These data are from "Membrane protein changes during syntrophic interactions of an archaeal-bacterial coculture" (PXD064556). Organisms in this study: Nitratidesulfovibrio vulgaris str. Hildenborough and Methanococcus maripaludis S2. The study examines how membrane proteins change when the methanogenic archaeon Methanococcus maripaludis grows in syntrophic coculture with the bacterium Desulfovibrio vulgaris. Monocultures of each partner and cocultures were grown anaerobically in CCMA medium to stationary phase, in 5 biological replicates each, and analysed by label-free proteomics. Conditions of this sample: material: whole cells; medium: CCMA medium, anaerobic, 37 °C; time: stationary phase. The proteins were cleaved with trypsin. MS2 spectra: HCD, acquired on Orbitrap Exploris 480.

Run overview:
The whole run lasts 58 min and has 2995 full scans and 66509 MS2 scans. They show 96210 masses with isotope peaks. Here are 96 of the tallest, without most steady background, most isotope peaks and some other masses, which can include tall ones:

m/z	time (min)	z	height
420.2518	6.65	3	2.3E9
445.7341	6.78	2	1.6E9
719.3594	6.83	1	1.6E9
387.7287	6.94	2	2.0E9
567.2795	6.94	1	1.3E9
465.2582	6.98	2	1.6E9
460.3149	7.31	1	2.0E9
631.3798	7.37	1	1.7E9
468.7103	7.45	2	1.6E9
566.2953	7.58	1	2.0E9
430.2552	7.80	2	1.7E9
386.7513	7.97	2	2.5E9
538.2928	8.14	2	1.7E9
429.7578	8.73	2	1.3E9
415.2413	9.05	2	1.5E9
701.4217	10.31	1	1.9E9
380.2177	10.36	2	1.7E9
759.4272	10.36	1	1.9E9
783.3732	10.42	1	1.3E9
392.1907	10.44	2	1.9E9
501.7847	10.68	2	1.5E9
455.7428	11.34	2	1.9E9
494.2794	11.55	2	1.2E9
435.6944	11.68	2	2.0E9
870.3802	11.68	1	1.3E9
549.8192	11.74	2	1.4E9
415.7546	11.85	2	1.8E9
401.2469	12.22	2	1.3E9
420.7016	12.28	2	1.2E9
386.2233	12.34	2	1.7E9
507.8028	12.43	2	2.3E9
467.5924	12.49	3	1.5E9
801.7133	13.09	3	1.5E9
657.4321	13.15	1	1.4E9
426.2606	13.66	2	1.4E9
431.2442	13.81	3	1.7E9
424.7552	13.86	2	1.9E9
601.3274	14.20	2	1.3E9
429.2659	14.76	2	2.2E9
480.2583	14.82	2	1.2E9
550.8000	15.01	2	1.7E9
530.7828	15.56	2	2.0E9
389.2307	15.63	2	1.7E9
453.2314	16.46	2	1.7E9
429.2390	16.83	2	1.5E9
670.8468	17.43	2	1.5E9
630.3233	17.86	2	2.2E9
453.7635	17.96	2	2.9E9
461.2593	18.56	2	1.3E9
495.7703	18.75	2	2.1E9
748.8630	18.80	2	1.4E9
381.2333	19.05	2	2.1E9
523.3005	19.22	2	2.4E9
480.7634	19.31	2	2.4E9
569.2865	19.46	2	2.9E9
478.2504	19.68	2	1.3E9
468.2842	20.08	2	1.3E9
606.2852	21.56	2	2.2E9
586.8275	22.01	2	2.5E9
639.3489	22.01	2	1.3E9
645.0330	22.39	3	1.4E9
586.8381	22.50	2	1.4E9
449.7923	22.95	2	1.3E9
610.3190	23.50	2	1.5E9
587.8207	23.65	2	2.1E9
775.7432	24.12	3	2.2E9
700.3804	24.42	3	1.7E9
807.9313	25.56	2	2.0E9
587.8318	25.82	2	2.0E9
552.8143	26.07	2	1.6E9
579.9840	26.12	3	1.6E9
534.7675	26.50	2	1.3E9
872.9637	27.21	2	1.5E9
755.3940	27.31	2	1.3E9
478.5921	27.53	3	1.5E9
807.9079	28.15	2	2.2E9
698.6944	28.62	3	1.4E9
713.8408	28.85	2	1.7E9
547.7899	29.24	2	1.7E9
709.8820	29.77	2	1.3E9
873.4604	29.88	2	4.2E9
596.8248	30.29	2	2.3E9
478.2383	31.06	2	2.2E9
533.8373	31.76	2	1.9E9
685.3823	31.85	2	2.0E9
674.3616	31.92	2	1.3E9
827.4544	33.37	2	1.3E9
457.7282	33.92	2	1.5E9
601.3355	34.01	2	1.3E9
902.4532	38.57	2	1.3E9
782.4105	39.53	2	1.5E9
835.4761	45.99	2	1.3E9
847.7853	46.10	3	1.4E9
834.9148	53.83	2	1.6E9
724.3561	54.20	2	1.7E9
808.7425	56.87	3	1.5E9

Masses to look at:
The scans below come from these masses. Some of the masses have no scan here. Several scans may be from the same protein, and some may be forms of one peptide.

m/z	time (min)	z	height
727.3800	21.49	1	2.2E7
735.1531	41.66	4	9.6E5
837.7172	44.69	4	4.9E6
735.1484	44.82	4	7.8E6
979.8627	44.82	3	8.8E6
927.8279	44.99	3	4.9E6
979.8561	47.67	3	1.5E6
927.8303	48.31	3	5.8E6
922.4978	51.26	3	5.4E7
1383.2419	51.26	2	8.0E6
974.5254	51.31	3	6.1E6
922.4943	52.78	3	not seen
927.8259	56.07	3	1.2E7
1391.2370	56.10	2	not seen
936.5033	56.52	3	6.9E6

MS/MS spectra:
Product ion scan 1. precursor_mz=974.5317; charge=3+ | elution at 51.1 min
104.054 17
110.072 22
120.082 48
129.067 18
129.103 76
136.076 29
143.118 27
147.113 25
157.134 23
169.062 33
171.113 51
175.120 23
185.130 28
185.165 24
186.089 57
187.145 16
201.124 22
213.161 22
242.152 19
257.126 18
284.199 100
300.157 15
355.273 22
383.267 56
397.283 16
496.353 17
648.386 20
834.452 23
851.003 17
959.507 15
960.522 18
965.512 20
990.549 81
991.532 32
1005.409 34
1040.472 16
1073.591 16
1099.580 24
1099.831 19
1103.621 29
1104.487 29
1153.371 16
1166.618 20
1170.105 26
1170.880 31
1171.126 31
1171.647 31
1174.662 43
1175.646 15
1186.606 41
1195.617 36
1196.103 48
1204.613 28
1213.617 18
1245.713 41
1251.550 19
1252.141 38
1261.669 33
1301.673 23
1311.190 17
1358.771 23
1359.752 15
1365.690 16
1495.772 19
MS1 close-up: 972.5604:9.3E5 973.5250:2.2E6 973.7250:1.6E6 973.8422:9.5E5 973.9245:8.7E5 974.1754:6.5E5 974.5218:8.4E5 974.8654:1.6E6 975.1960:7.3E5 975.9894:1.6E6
Identified fragments:
175.12 → y1
648.39 → y5
834.45 → y7
990.55 → y9
1103.62 → y10
1174.66 → y11
1245.71 → y12
1358.77 → y13
1213.62 → y23 2+
171.11 → b2
284.20 → b3
383.27 → b4
496.35 → b5
1204.61 → y23-H2O 2+
1311.19 → y25-NH3 2+
1301.67 → b26-NH3 2+
1365.69 → b27-NH3 2+
143.12 → a2
355.27 → a4
242.15 → AIG internal
300.16 → ADL internal
104.05 → Imm-M
110.07 → Imm-H
Proposed peptides:
* AVLVLGHMNPDTDSIIAAIGVADLMTKR: 90%
From: inorganic diphosphatase (ppaC, Q72BJ9, Nitratidesulfovibrio vulgaris)

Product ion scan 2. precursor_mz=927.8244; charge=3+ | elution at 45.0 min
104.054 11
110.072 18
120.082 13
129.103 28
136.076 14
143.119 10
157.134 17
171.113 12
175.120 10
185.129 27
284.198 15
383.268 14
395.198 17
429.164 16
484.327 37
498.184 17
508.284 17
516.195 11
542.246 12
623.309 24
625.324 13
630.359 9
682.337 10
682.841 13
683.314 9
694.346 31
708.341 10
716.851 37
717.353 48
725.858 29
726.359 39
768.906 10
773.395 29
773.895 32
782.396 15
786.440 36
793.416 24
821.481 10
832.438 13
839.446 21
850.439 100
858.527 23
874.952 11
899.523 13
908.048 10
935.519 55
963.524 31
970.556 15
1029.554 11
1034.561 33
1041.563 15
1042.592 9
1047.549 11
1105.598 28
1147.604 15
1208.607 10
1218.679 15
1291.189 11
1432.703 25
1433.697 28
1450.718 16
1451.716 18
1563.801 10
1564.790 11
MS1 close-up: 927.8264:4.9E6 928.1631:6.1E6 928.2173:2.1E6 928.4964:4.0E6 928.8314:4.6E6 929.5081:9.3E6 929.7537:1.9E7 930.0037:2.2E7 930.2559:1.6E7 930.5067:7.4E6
Relative to scan 1, this peptide measures about 140.12 Da lighter. Recurring here: that scan's b2, b3 and b4. Moved by the same mass: that scan's y7 to 694.35 (y6 here), y9 to 850.44 (y8 here), y11 to 1034.56 (y10 here), y12 to 1105.60 (y11 here).
Identified fragments:
395.20 → y3
508.28 → y4
623.31 → y5
694.35 → y6
793.42 → y7
850.44 → y8
963.52 → y9
1034.56 → y10
1105.60 → y11
1218.68 → y12
171.11 → b2
284.20 → b3
383.27 → b4
821.48 → b8
935.52 → b9
1147.60 → b11
682.34 → b13 2+
1450.72 → b14
725.86 → b14 2+
1563.80 → b15
782.40 → b15 2+
129.10 → y1-H2O
786.44 → y8-CH4SO
832.44 → y8-H2O
899.52 → y9-CH4SO
970.56 → y10-CH4SO
1432.70 → b14-H2O
716.85 → b14-H2O 2+
717.35 → b14-NH3 2+
773.40 → b15-H2O 2+
773.90 → b15-NH3 2+
143.12 → a2
157.13 → IA-CO internal
185.13 → IA internal
429.16 → PDTD internal
516.20 → PDTDS internal
104.05 → Imm-M
110.07 → Imm-H
682.84 → b13 2+ iso1
726.36 → b14 2+ iso1
1433.70 → b14-H2O iso1
1451.72 → b14 iso1
Proposed peptides:
* AVLVLGHMNPDTDSIIAAIGVADLM[+15.9949]TK: 99%
From: inorganic diphosphatase (ppaC, Q72BJ9, Nitratidesulfovibrio vulgaris)

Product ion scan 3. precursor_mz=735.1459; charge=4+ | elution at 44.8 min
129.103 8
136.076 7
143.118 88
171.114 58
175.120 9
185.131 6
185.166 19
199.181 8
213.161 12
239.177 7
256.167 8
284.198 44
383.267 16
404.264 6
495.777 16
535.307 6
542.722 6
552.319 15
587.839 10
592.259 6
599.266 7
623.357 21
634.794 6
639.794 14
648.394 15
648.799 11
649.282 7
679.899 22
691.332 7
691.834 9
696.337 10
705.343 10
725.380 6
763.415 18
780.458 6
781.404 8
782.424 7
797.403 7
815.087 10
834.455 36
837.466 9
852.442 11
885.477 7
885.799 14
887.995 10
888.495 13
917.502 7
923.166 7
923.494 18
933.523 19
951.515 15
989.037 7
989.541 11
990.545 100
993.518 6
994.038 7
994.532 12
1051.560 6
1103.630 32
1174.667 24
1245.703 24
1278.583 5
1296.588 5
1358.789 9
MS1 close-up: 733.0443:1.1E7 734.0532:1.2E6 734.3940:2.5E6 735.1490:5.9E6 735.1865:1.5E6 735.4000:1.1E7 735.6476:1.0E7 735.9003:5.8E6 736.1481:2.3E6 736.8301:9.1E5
Compared with scan 1, the neutral mass is about 15.98 Da heavier. Recurring here: that scan's y1, y5, y7, y9, y10, y11, y12 and y13.
Identified fragments:
175.12 → y1
404.26 → y3
535.31 → y4
648.39 → y5
763.42 → y6
834.46 → y7
933.52 → y8
990.55 → y9
495.78 → y9 2+
1103.63 → y10
552.32 → y10 2+
1174.67 → y11
587.84 → y11 2+
1245.70 → y12
623.36 → y12 2+
1358.79 → y13
679.90 → y13 2+
888.00 → y17 2+
994.04 → y19 2+
852.44 → y24 3+
923.17 → y26 3+
171.11 → b2
284.20 → b3
383.27 → b4
837.47 → b8
951.52 → b9
143.12 → a2
185.13 → IA internal
185.17 → VL-CO internal
213.16 → VL internal
256.17 → IAA internal
888.50 → y17 2+ iso1
923.49 → y26 3+ iso1
994.53 → y19 2+ iso1
Proposed peptides:
* AVLVLGHM[+15.9949]NPDTDSIIAAIGVADLMTKR: 99%
From: inorganic diphosphatase (ppaC, Q72BJ9, Nitratidesulfovibrio vulgaris)

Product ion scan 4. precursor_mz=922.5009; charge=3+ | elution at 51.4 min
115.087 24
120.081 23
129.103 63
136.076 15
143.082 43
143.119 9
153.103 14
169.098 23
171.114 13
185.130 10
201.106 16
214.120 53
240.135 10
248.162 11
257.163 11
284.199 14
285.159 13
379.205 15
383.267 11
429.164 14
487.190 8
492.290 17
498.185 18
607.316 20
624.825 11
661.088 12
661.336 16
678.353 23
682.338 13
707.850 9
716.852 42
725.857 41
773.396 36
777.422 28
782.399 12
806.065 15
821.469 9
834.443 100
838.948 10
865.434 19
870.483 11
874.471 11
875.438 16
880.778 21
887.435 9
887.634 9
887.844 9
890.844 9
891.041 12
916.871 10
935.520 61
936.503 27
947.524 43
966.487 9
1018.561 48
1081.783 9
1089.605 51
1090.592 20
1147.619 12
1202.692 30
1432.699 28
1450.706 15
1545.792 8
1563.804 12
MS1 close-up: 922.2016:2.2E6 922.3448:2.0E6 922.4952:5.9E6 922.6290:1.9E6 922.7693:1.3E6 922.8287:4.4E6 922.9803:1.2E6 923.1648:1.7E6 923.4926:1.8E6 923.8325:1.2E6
Compared with scan 2, this peptide measures about 15.97 Da lighter. Recurring here: scan 2's b4, b8, b9, b13 2+, b14, b14 2+, b15 and b15 2+. Shifted by that mass: that scan's y11 to 1089.61, y12 to 1202.69.
Identified fragments:
248.16 → y2
379.21 → y3
492.29 → y4
607.32 → y5
678.35 → y6
777.42 → y7
834.44 → y8
947.52 → y9
1018.56 → y10
1089.61 → y11
1202.69 → y12
171.11 → b2
284.20 → b3
383.27 → b4
821.47 → b8
935.52 → b9
624.83 → b12 2+
682.34 → b13 2+
1450.71 → b14
725.86 → b14 2+
1563.80 → b15
782.40 → b15 2+
838.95 → b16 2+
874.47 → b17 2+
129.10 → y1-H2O
661.34 → y6-NH3
153.10 → b2-H2O
1432.70 → b14-H2O
716.85 → b14-H2O 2+
1545.79 → b15-H2O
773.40 → b15-H2O 2+
143.12 → a2
115.09 → AA-CO internal
143.08 → AA internal
185.13 → IA internal
429.16 → PDTD internal
Proposed peptides:
* AVLVLGHMNPDTDSIIAAIGVADLMTK: 99%
From: inorganic diphosphatase (ppaC, Q72BJ9, Nitratidesulfovibrio vulgaris)

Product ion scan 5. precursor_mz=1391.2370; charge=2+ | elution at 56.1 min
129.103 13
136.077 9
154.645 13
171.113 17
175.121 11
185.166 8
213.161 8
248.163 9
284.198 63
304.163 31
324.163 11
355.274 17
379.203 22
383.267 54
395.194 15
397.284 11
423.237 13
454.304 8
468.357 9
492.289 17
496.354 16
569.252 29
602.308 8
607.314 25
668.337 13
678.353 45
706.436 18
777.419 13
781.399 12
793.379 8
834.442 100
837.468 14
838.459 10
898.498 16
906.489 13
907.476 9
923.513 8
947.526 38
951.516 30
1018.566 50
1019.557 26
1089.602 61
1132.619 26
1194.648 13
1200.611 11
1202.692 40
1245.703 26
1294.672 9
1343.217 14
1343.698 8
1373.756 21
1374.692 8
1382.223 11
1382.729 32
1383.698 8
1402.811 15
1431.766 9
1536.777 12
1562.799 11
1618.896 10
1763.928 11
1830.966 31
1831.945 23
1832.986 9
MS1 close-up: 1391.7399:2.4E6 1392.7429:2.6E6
Same neutral mass as scan 2, at another charge, but 11 min later. A modification may sit on another residue here, which would move the fragments between the two sites. The peaks in common include that scan's b2, b3 and b4.
Identified fragments:
248.16 → y2
379.20 → y3
492.29 → y4
607.31 → y5
678.35 → y6
777.42 → y7
834.44 → y8
947.53 → y9
1018.57 → y10
1089.60 → y11
1202.69 → y12
1402.81 → y14
1618.90 → y16
1830.97 → y18
171.11 → b2
284.20 → b3
383.27 → b4
496.35 → b5
837.47 → b8
951.52 → b9
1763.93 → b17
129.10 → y1-H2O
907.48 → y18-NH3 2+
781.40 → b15-H2O 2+
355.27 → a4
468.36 → a5
923.51 → a9
1382.22 → parent-H2O 2+
1382.73 → parent-NH3 2+
185.17 → VL-CO internal
213.16 → VL internal
Proposed peptides:
* AVLVLGHM[+15.9949]NPDTDSIIAAIGVADLMTK: 99%
From: inorganic diphosphatase (ppaC, Q72BJ9, Nitratidesulfovibrio vulgaris)

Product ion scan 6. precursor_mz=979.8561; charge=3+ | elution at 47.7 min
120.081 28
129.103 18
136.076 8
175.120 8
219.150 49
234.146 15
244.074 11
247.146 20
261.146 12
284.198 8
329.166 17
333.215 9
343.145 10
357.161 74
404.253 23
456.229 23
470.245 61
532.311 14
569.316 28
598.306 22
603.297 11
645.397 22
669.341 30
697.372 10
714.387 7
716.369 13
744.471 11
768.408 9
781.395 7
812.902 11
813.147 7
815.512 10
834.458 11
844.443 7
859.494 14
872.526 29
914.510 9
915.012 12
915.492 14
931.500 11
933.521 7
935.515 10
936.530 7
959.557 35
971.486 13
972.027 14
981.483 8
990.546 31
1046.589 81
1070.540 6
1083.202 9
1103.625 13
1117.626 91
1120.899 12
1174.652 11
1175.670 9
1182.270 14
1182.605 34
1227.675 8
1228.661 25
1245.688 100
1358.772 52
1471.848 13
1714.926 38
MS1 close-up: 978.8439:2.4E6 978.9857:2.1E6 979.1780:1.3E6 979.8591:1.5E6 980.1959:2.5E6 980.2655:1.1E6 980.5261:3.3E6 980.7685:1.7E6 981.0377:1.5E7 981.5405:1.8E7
Same neutral mass as scan 3, in a different charge state, but 3 min later. Shared peaks include that scan's y1, y7, y8, y9, y10, y11, y12 and y13.
Identified fragments:
175.12 → y1
834.46 → y7
933.52 → y8
990.55 → y9
1103.63 → y10
1174.65 → y11
1245.69 → y12
1358.77 → y13
1471.85 → y14
284.20 → b3
915.49 → y8-H2O
1227.68 → y12-H2O
1228.66 → y12-NH3
781.40 → b15-H2O 2+
Proposed peptides:
* AVLVLGHM[+15.9949]NPDTDSIIAAIGVADLMTKR: 90%
From: inorganic diphosphatase (ppaC, Q72BJ9, Nitratidesulfovibrio vulgaris)

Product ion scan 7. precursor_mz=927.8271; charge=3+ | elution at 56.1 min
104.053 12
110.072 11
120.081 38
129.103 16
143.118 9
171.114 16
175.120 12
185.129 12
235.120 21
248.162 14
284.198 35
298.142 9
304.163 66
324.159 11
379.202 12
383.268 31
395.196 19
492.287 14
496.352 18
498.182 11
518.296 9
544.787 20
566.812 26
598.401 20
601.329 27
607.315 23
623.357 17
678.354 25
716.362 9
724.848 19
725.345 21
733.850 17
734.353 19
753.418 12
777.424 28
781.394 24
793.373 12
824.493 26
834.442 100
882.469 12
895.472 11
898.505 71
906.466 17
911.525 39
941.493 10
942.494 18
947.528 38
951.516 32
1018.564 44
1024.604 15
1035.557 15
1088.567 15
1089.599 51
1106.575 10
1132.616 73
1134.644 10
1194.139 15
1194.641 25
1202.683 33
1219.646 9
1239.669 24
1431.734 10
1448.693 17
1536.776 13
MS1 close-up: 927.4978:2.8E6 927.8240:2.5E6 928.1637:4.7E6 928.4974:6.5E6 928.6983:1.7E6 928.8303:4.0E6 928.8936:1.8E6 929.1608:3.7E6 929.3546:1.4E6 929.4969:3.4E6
The same neutral mass as scan 5, in a different charge state and at about the same time. Shared peaks include that scan's y5, y6, y7, y8, y9, y10, y11 and y12.
Identified fragments:
248.16 → y2
379.20 → y3
492.29 → y4
607.32 → y5
304.16 → y5 2+
678.35 → y6
777.42 → y7
834.44 → y8
947.53 → y9
1018.56 → y10
1089.60 → y11
1202.68 → y12
171.11 → b2
284.20 → b3
383.27 → b4
496.35 → b5
951.52 → b9
733.85 → b14 2+
129.10 → y1-H2O
1448.69 → b14-H2O
724.85 → b14-H2O 2+
725.35 → b14-NH3 2+
781.39 → b15-H2O 2+
143.12 → a2
185.13 → IA internal
104.05 → Imm-M
110.07 → Imm-H
734.35 → b14 2+ iso1
Proposed peptides:
* AVLVLGHM[+15.9949]NPDTDSIIAAIGVADLMTK: 99%
From: inorganic diphosphatase (ppaC, Q72BJ9, Nitratidesulfovibrio vulgaris)

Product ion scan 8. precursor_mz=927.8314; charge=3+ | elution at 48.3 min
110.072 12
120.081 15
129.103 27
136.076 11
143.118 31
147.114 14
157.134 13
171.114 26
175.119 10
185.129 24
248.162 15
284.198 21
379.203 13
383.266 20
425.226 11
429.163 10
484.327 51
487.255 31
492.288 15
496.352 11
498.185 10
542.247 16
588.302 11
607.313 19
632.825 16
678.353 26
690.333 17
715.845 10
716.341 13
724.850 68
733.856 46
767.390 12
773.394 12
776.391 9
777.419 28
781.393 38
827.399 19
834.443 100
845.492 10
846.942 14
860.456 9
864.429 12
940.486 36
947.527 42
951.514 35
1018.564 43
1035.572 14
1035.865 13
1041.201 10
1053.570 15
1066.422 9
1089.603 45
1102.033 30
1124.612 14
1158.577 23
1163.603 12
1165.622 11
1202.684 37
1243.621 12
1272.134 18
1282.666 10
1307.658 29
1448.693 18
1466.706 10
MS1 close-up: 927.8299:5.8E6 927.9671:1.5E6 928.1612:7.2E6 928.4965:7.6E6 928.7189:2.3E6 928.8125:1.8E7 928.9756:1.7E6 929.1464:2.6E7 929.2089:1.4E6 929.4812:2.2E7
Same precursor as scan 7, but 8 min earlier. Recurring here: that scan's y5, y6, y7, y8, y9, y10, y11 and y12.
Identified fragments:
147.11 → y1
248.16 → y2
379.20 → y3
492.29 → y4
607.31 → y5
678.35 → y6
777.42 → y7
834.44 → y8
947.53 → y9
1018.56 → y10
1089.60 → y11
1202.68 → y12
171.11 → b2
284.20 → b3
383.27 → b4
496.35 → b5
951.51 → b9
1163.60 → b11
632.83 → b12 2+
690.33 → b13 2+
1466.71 → b14
733.86 → b14 2+
846.94 → b16 2+
129.10 → y1-H2O
1448.69 → b14-H2O
724.85 → b14-H2O 2+
781.39 → b15-H2O 2+
143.12 → a2
157.13 → IA-CO internal
185.13 → IA internal
429.16 → PDTD internal
110.07 → Imm-H
Proposed peptides:
* AVLVLGHM[+15.9949]NPDTDSIIAAIGVADLMTK: 99%
From: inorganic diphosphatase (ppaC, Q72BJ9, Nitratidesulfovibrio vulgaris)

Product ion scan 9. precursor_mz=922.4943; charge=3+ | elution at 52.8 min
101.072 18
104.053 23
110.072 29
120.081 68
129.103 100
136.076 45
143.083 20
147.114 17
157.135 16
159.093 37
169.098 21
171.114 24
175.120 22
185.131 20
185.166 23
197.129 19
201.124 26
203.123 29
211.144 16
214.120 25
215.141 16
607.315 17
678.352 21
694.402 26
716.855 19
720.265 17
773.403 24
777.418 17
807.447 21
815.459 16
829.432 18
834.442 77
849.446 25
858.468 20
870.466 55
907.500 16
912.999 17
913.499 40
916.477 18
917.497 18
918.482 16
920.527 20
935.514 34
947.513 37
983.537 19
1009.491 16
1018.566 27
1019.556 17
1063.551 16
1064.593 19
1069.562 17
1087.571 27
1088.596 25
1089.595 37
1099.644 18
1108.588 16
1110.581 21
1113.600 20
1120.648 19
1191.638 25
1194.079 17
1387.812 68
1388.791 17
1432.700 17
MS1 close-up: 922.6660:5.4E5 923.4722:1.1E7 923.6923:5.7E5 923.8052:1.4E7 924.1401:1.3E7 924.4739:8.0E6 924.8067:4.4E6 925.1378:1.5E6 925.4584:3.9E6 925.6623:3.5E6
Same precursor as scan 4. Shared peaks include that scan's b9, y5, y6, y7, y8, y9, y10 and y11.
Identified fragments:
147.11 → y1
607.32 → y5
678.35 → y6
777.42 → y7
834.44 → y8
947.51 → y9
1018.57 → y10
1089.60 → y11
171.11 → b2
935.51 → b9
129.10 → y1-H2O
917.50 → b9-H2O
918.48 → b9-NH3
1432.70 → b14-H2O
716.86 → b14-H2O 2+
773.40 → b15-H2O 2+
916.48 → parent-H2O 3+
104.05 → Imm-M
110.07 → Imm-H
Proposed peptides:
* AVLVLGHMNPDTDSIIAAIGVADLMTK: 90%
From: inorganic diphosphatase (ppaC, Q72BJ9, Nitratidesulfovibrio vulgaris)

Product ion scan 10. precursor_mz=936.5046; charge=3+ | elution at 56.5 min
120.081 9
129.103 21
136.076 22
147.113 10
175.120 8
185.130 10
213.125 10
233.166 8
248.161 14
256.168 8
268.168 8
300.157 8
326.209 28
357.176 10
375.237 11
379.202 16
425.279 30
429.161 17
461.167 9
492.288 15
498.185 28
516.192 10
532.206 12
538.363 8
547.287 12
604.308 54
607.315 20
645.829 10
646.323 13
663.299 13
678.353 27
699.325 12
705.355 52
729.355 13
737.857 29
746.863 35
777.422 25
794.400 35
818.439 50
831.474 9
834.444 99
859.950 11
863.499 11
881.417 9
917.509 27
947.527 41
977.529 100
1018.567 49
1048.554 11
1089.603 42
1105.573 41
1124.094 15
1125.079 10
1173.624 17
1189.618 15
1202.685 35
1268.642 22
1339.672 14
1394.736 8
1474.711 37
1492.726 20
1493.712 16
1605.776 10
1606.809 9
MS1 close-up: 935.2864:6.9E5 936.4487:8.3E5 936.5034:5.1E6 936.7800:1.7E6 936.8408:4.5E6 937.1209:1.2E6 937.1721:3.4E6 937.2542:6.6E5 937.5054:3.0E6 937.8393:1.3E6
Against scan 4, the neutral mass is about 42.01 Da heavier. Recurring here: that scan's y5, y6, y7, y8, y9, y10, y11 and y12. Shifted by that mass, divided by the ion's charge: scan 4's b2 to 213.13, b3 to 326.21, b4 to 425.28, b9 to 977.53, b12 2+ to 645.83.
Identified fragments:
147.11 → y1
248.16 → y2
379.20 → y3
492.29 → y4
607.32 → y5
678.35 → y6
777.42 → y7
834.44 → y8
947.53 → y9
1018.57 → y10
1089.60 → y11
1202.69 → y12
213.13 → b2
326.21 → b3
425.28 → b4
538.36 → b5
977.53 → b9
1189.62 → b11
645.83 → b12 2+
1492.73 → b14
746.86 → b14 2+
859.95 → b16 2+
129.10 → y1-H2O
1474.71 → b14-H2O
737.86 → b14-H2O 2+
794.40 → b15-H2O 2+
185.13 → a2
256.17 → IAA internal
300.16 → ADL internal
429.16 → PDTD internal
Proposed peptides:
* [+42.0106]-AVLVLGHMNPDTDSIIAAIGVADLMTK: 99%
From: inorganic diphosphatase (ppaC, Q72BJ9, Nitratidesulfovibrio vulgaris)

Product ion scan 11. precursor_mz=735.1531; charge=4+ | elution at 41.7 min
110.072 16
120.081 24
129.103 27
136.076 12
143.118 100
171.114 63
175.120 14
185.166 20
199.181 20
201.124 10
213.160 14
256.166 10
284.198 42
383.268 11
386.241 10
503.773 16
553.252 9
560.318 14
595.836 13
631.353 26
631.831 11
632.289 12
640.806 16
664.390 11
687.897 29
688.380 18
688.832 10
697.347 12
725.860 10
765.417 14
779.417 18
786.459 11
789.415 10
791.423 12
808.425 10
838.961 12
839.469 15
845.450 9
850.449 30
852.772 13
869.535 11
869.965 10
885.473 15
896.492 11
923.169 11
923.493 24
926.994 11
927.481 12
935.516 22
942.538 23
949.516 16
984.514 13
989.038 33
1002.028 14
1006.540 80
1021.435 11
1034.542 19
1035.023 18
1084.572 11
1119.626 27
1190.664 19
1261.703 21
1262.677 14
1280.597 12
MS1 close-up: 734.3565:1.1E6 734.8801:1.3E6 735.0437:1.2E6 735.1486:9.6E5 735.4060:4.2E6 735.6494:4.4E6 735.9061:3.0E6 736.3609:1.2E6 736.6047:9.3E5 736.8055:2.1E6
Same precursor as scan 3, but 3 min earlier. A modification may sit on another residue here, which would move the fragments between the two sites. The peaks in common include scan 3's b2, b3, b4, y1 and y26 3+.
Identified fragments:
175.12 → y1
664.39 → y5
779.42 → y6
850.45 → y7
949.52 → y8
1006.54 → y9
503.77 → y9 2+
1119.63 → y10
560.32 → y10 2+
1190.66 → y11
595.84 → y11 2+
1261.70 → y12
631.35 → y12 2+
687.90 → y13 2+
1002.03 → y19 2+
885.47 → y25 3+
923.17 → y26 3+
171.11 → b2
284.20 → b3
383.27 → b4
935.52 → b9
725.86 → b14 2+
942.54 → y9-CH4SO
143.12 → a2
185.17 → VL-CO internal
201.12 → SI internal
213.16 → VL internal
256.17 → IAA internal
110.07 → Imm-H
Proposed peptides:
* AVLVLGHMNPDTDSIIAAIGVADLM[+15.9949]TKR: 90%
From: inorganic diphosphatase (ppaC, Q72BJ9, Nitratidesulfovibrio vulgaris)

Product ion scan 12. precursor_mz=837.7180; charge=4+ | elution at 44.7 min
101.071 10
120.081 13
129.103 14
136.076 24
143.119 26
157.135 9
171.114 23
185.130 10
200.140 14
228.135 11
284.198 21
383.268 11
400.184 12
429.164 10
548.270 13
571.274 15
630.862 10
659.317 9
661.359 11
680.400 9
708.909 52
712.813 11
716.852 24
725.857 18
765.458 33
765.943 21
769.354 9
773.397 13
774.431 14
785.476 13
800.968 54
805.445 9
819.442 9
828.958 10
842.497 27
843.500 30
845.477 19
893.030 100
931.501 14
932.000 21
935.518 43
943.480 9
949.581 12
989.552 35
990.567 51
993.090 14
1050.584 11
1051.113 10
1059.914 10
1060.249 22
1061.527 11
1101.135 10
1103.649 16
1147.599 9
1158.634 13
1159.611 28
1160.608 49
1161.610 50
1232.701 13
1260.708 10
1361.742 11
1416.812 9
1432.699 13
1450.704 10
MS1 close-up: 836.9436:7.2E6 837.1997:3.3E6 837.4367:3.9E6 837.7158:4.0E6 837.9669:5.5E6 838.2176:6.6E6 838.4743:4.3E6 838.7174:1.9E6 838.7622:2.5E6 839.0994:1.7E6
Relative to scan 1, the neutral mass is about 426.27 Da heavier. Shared peaks include scan 1's b2, b3 and b4. Shifted by that mass: scan 1's y7 to 1260.71 (y12 here), y9 to 1416.81 (y14 here).
Identified fragments:
1260.71 → y12
630.86 → y12 2+
680.40 → y13 2+
1416.81 → y14
708.91 → y14 2+
765.46 → y15 2+
800.97 → y16 2+
893.03 → y18 2+
949.58 → y19 2+
993.09 → y20 2+
1101.14 → y22 2+
1158.63 → y23 2+
1059.91 → y31 3+
171.11 → b2
284.20 → b3
383.27 → b4
935.52 → b9
1147.60 → b11
1450.70 → b14
725.86 → b14 2+
129.10 → y1-H2O
200.14 → y2-H2O
1432.70 → b14-H2O
716.85 → b14-H2O 2+
773.40 → b15-H2O 2+
143.12 → a2
157.14 → IA-CO internal
185.13 → IA internal
228.14 → GVA internal
429.16 → PDTD internal
1060.25 → y31 3+ iso1
Proposed peptides:
* AVLVLGHMNPDTDSIIAAIGVADLMTKRGVAAK: 90%
From: inorganic diphosphatase (ppaC, Q72BJ9, Nitratidesulfovibrio vulgaris)

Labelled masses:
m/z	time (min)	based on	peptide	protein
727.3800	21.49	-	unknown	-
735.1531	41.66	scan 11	AVLVLGHMNPDTDSIIAAIGVADLM[+15.9949]TKR	ppaC
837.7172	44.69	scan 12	AVLVLGHMNPDTDSIIAAIGVADLMTKRGVAAK	ppaC
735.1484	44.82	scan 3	AVLVLGHM[+15.9949]NPDTDSIIAAIGVADLMTKR	ppaC
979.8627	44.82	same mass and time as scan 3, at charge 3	AVLVLGHM[+15.9949]NPDTDSIIAAIGVADLMTKR	ppaC
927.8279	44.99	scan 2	AVLVLGHMNPDTDSIIAAIGVADLM[+15.9949]TK	ppaC
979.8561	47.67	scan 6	AVLVLGHM[+15.9949]NPDTDSIIAAIGVADLMTKR	ppaC
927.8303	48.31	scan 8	AVLVLGHM[+15.9949]NPDTDSIIAAIGVADLMTK	ppaC
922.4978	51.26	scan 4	AVLVLGHMNPDTDSIIAAIGVADLMTK	ppaC
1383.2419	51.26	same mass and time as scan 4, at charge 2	AVLVLGHMNPDTDSIIAAIGVADLMTK	ppaC
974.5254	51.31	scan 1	AVLVLGHMNPDTDSIIAAIGVADLMTKR	ppaC
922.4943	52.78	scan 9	AVLVLGHMNPDTDSIIAAIGVADLMTK	ppaC
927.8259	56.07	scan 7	AVLVLGHM[+15.9949]NPDTDSIIAAIGVADLMTK	ppaC
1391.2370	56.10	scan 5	AVLVLGHM[+15.9949]NPDTDSIIAAIGVADLMTK	ppaC
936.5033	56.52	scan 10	[+42.0106]-AVLVLGHMNPDTDSIIAAIGVADLMTK	ppaC

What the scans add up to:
- Scans 1, 2, 3, 4, 5, 6, 7, 8, 9, 10, 11 and 12: 3 peptides of inorganic diphosphatase (ppaC, Q72BJ9, Nitratidesulfovibrio vulgaris). These scans cover residues 2-34 of its 306 residues.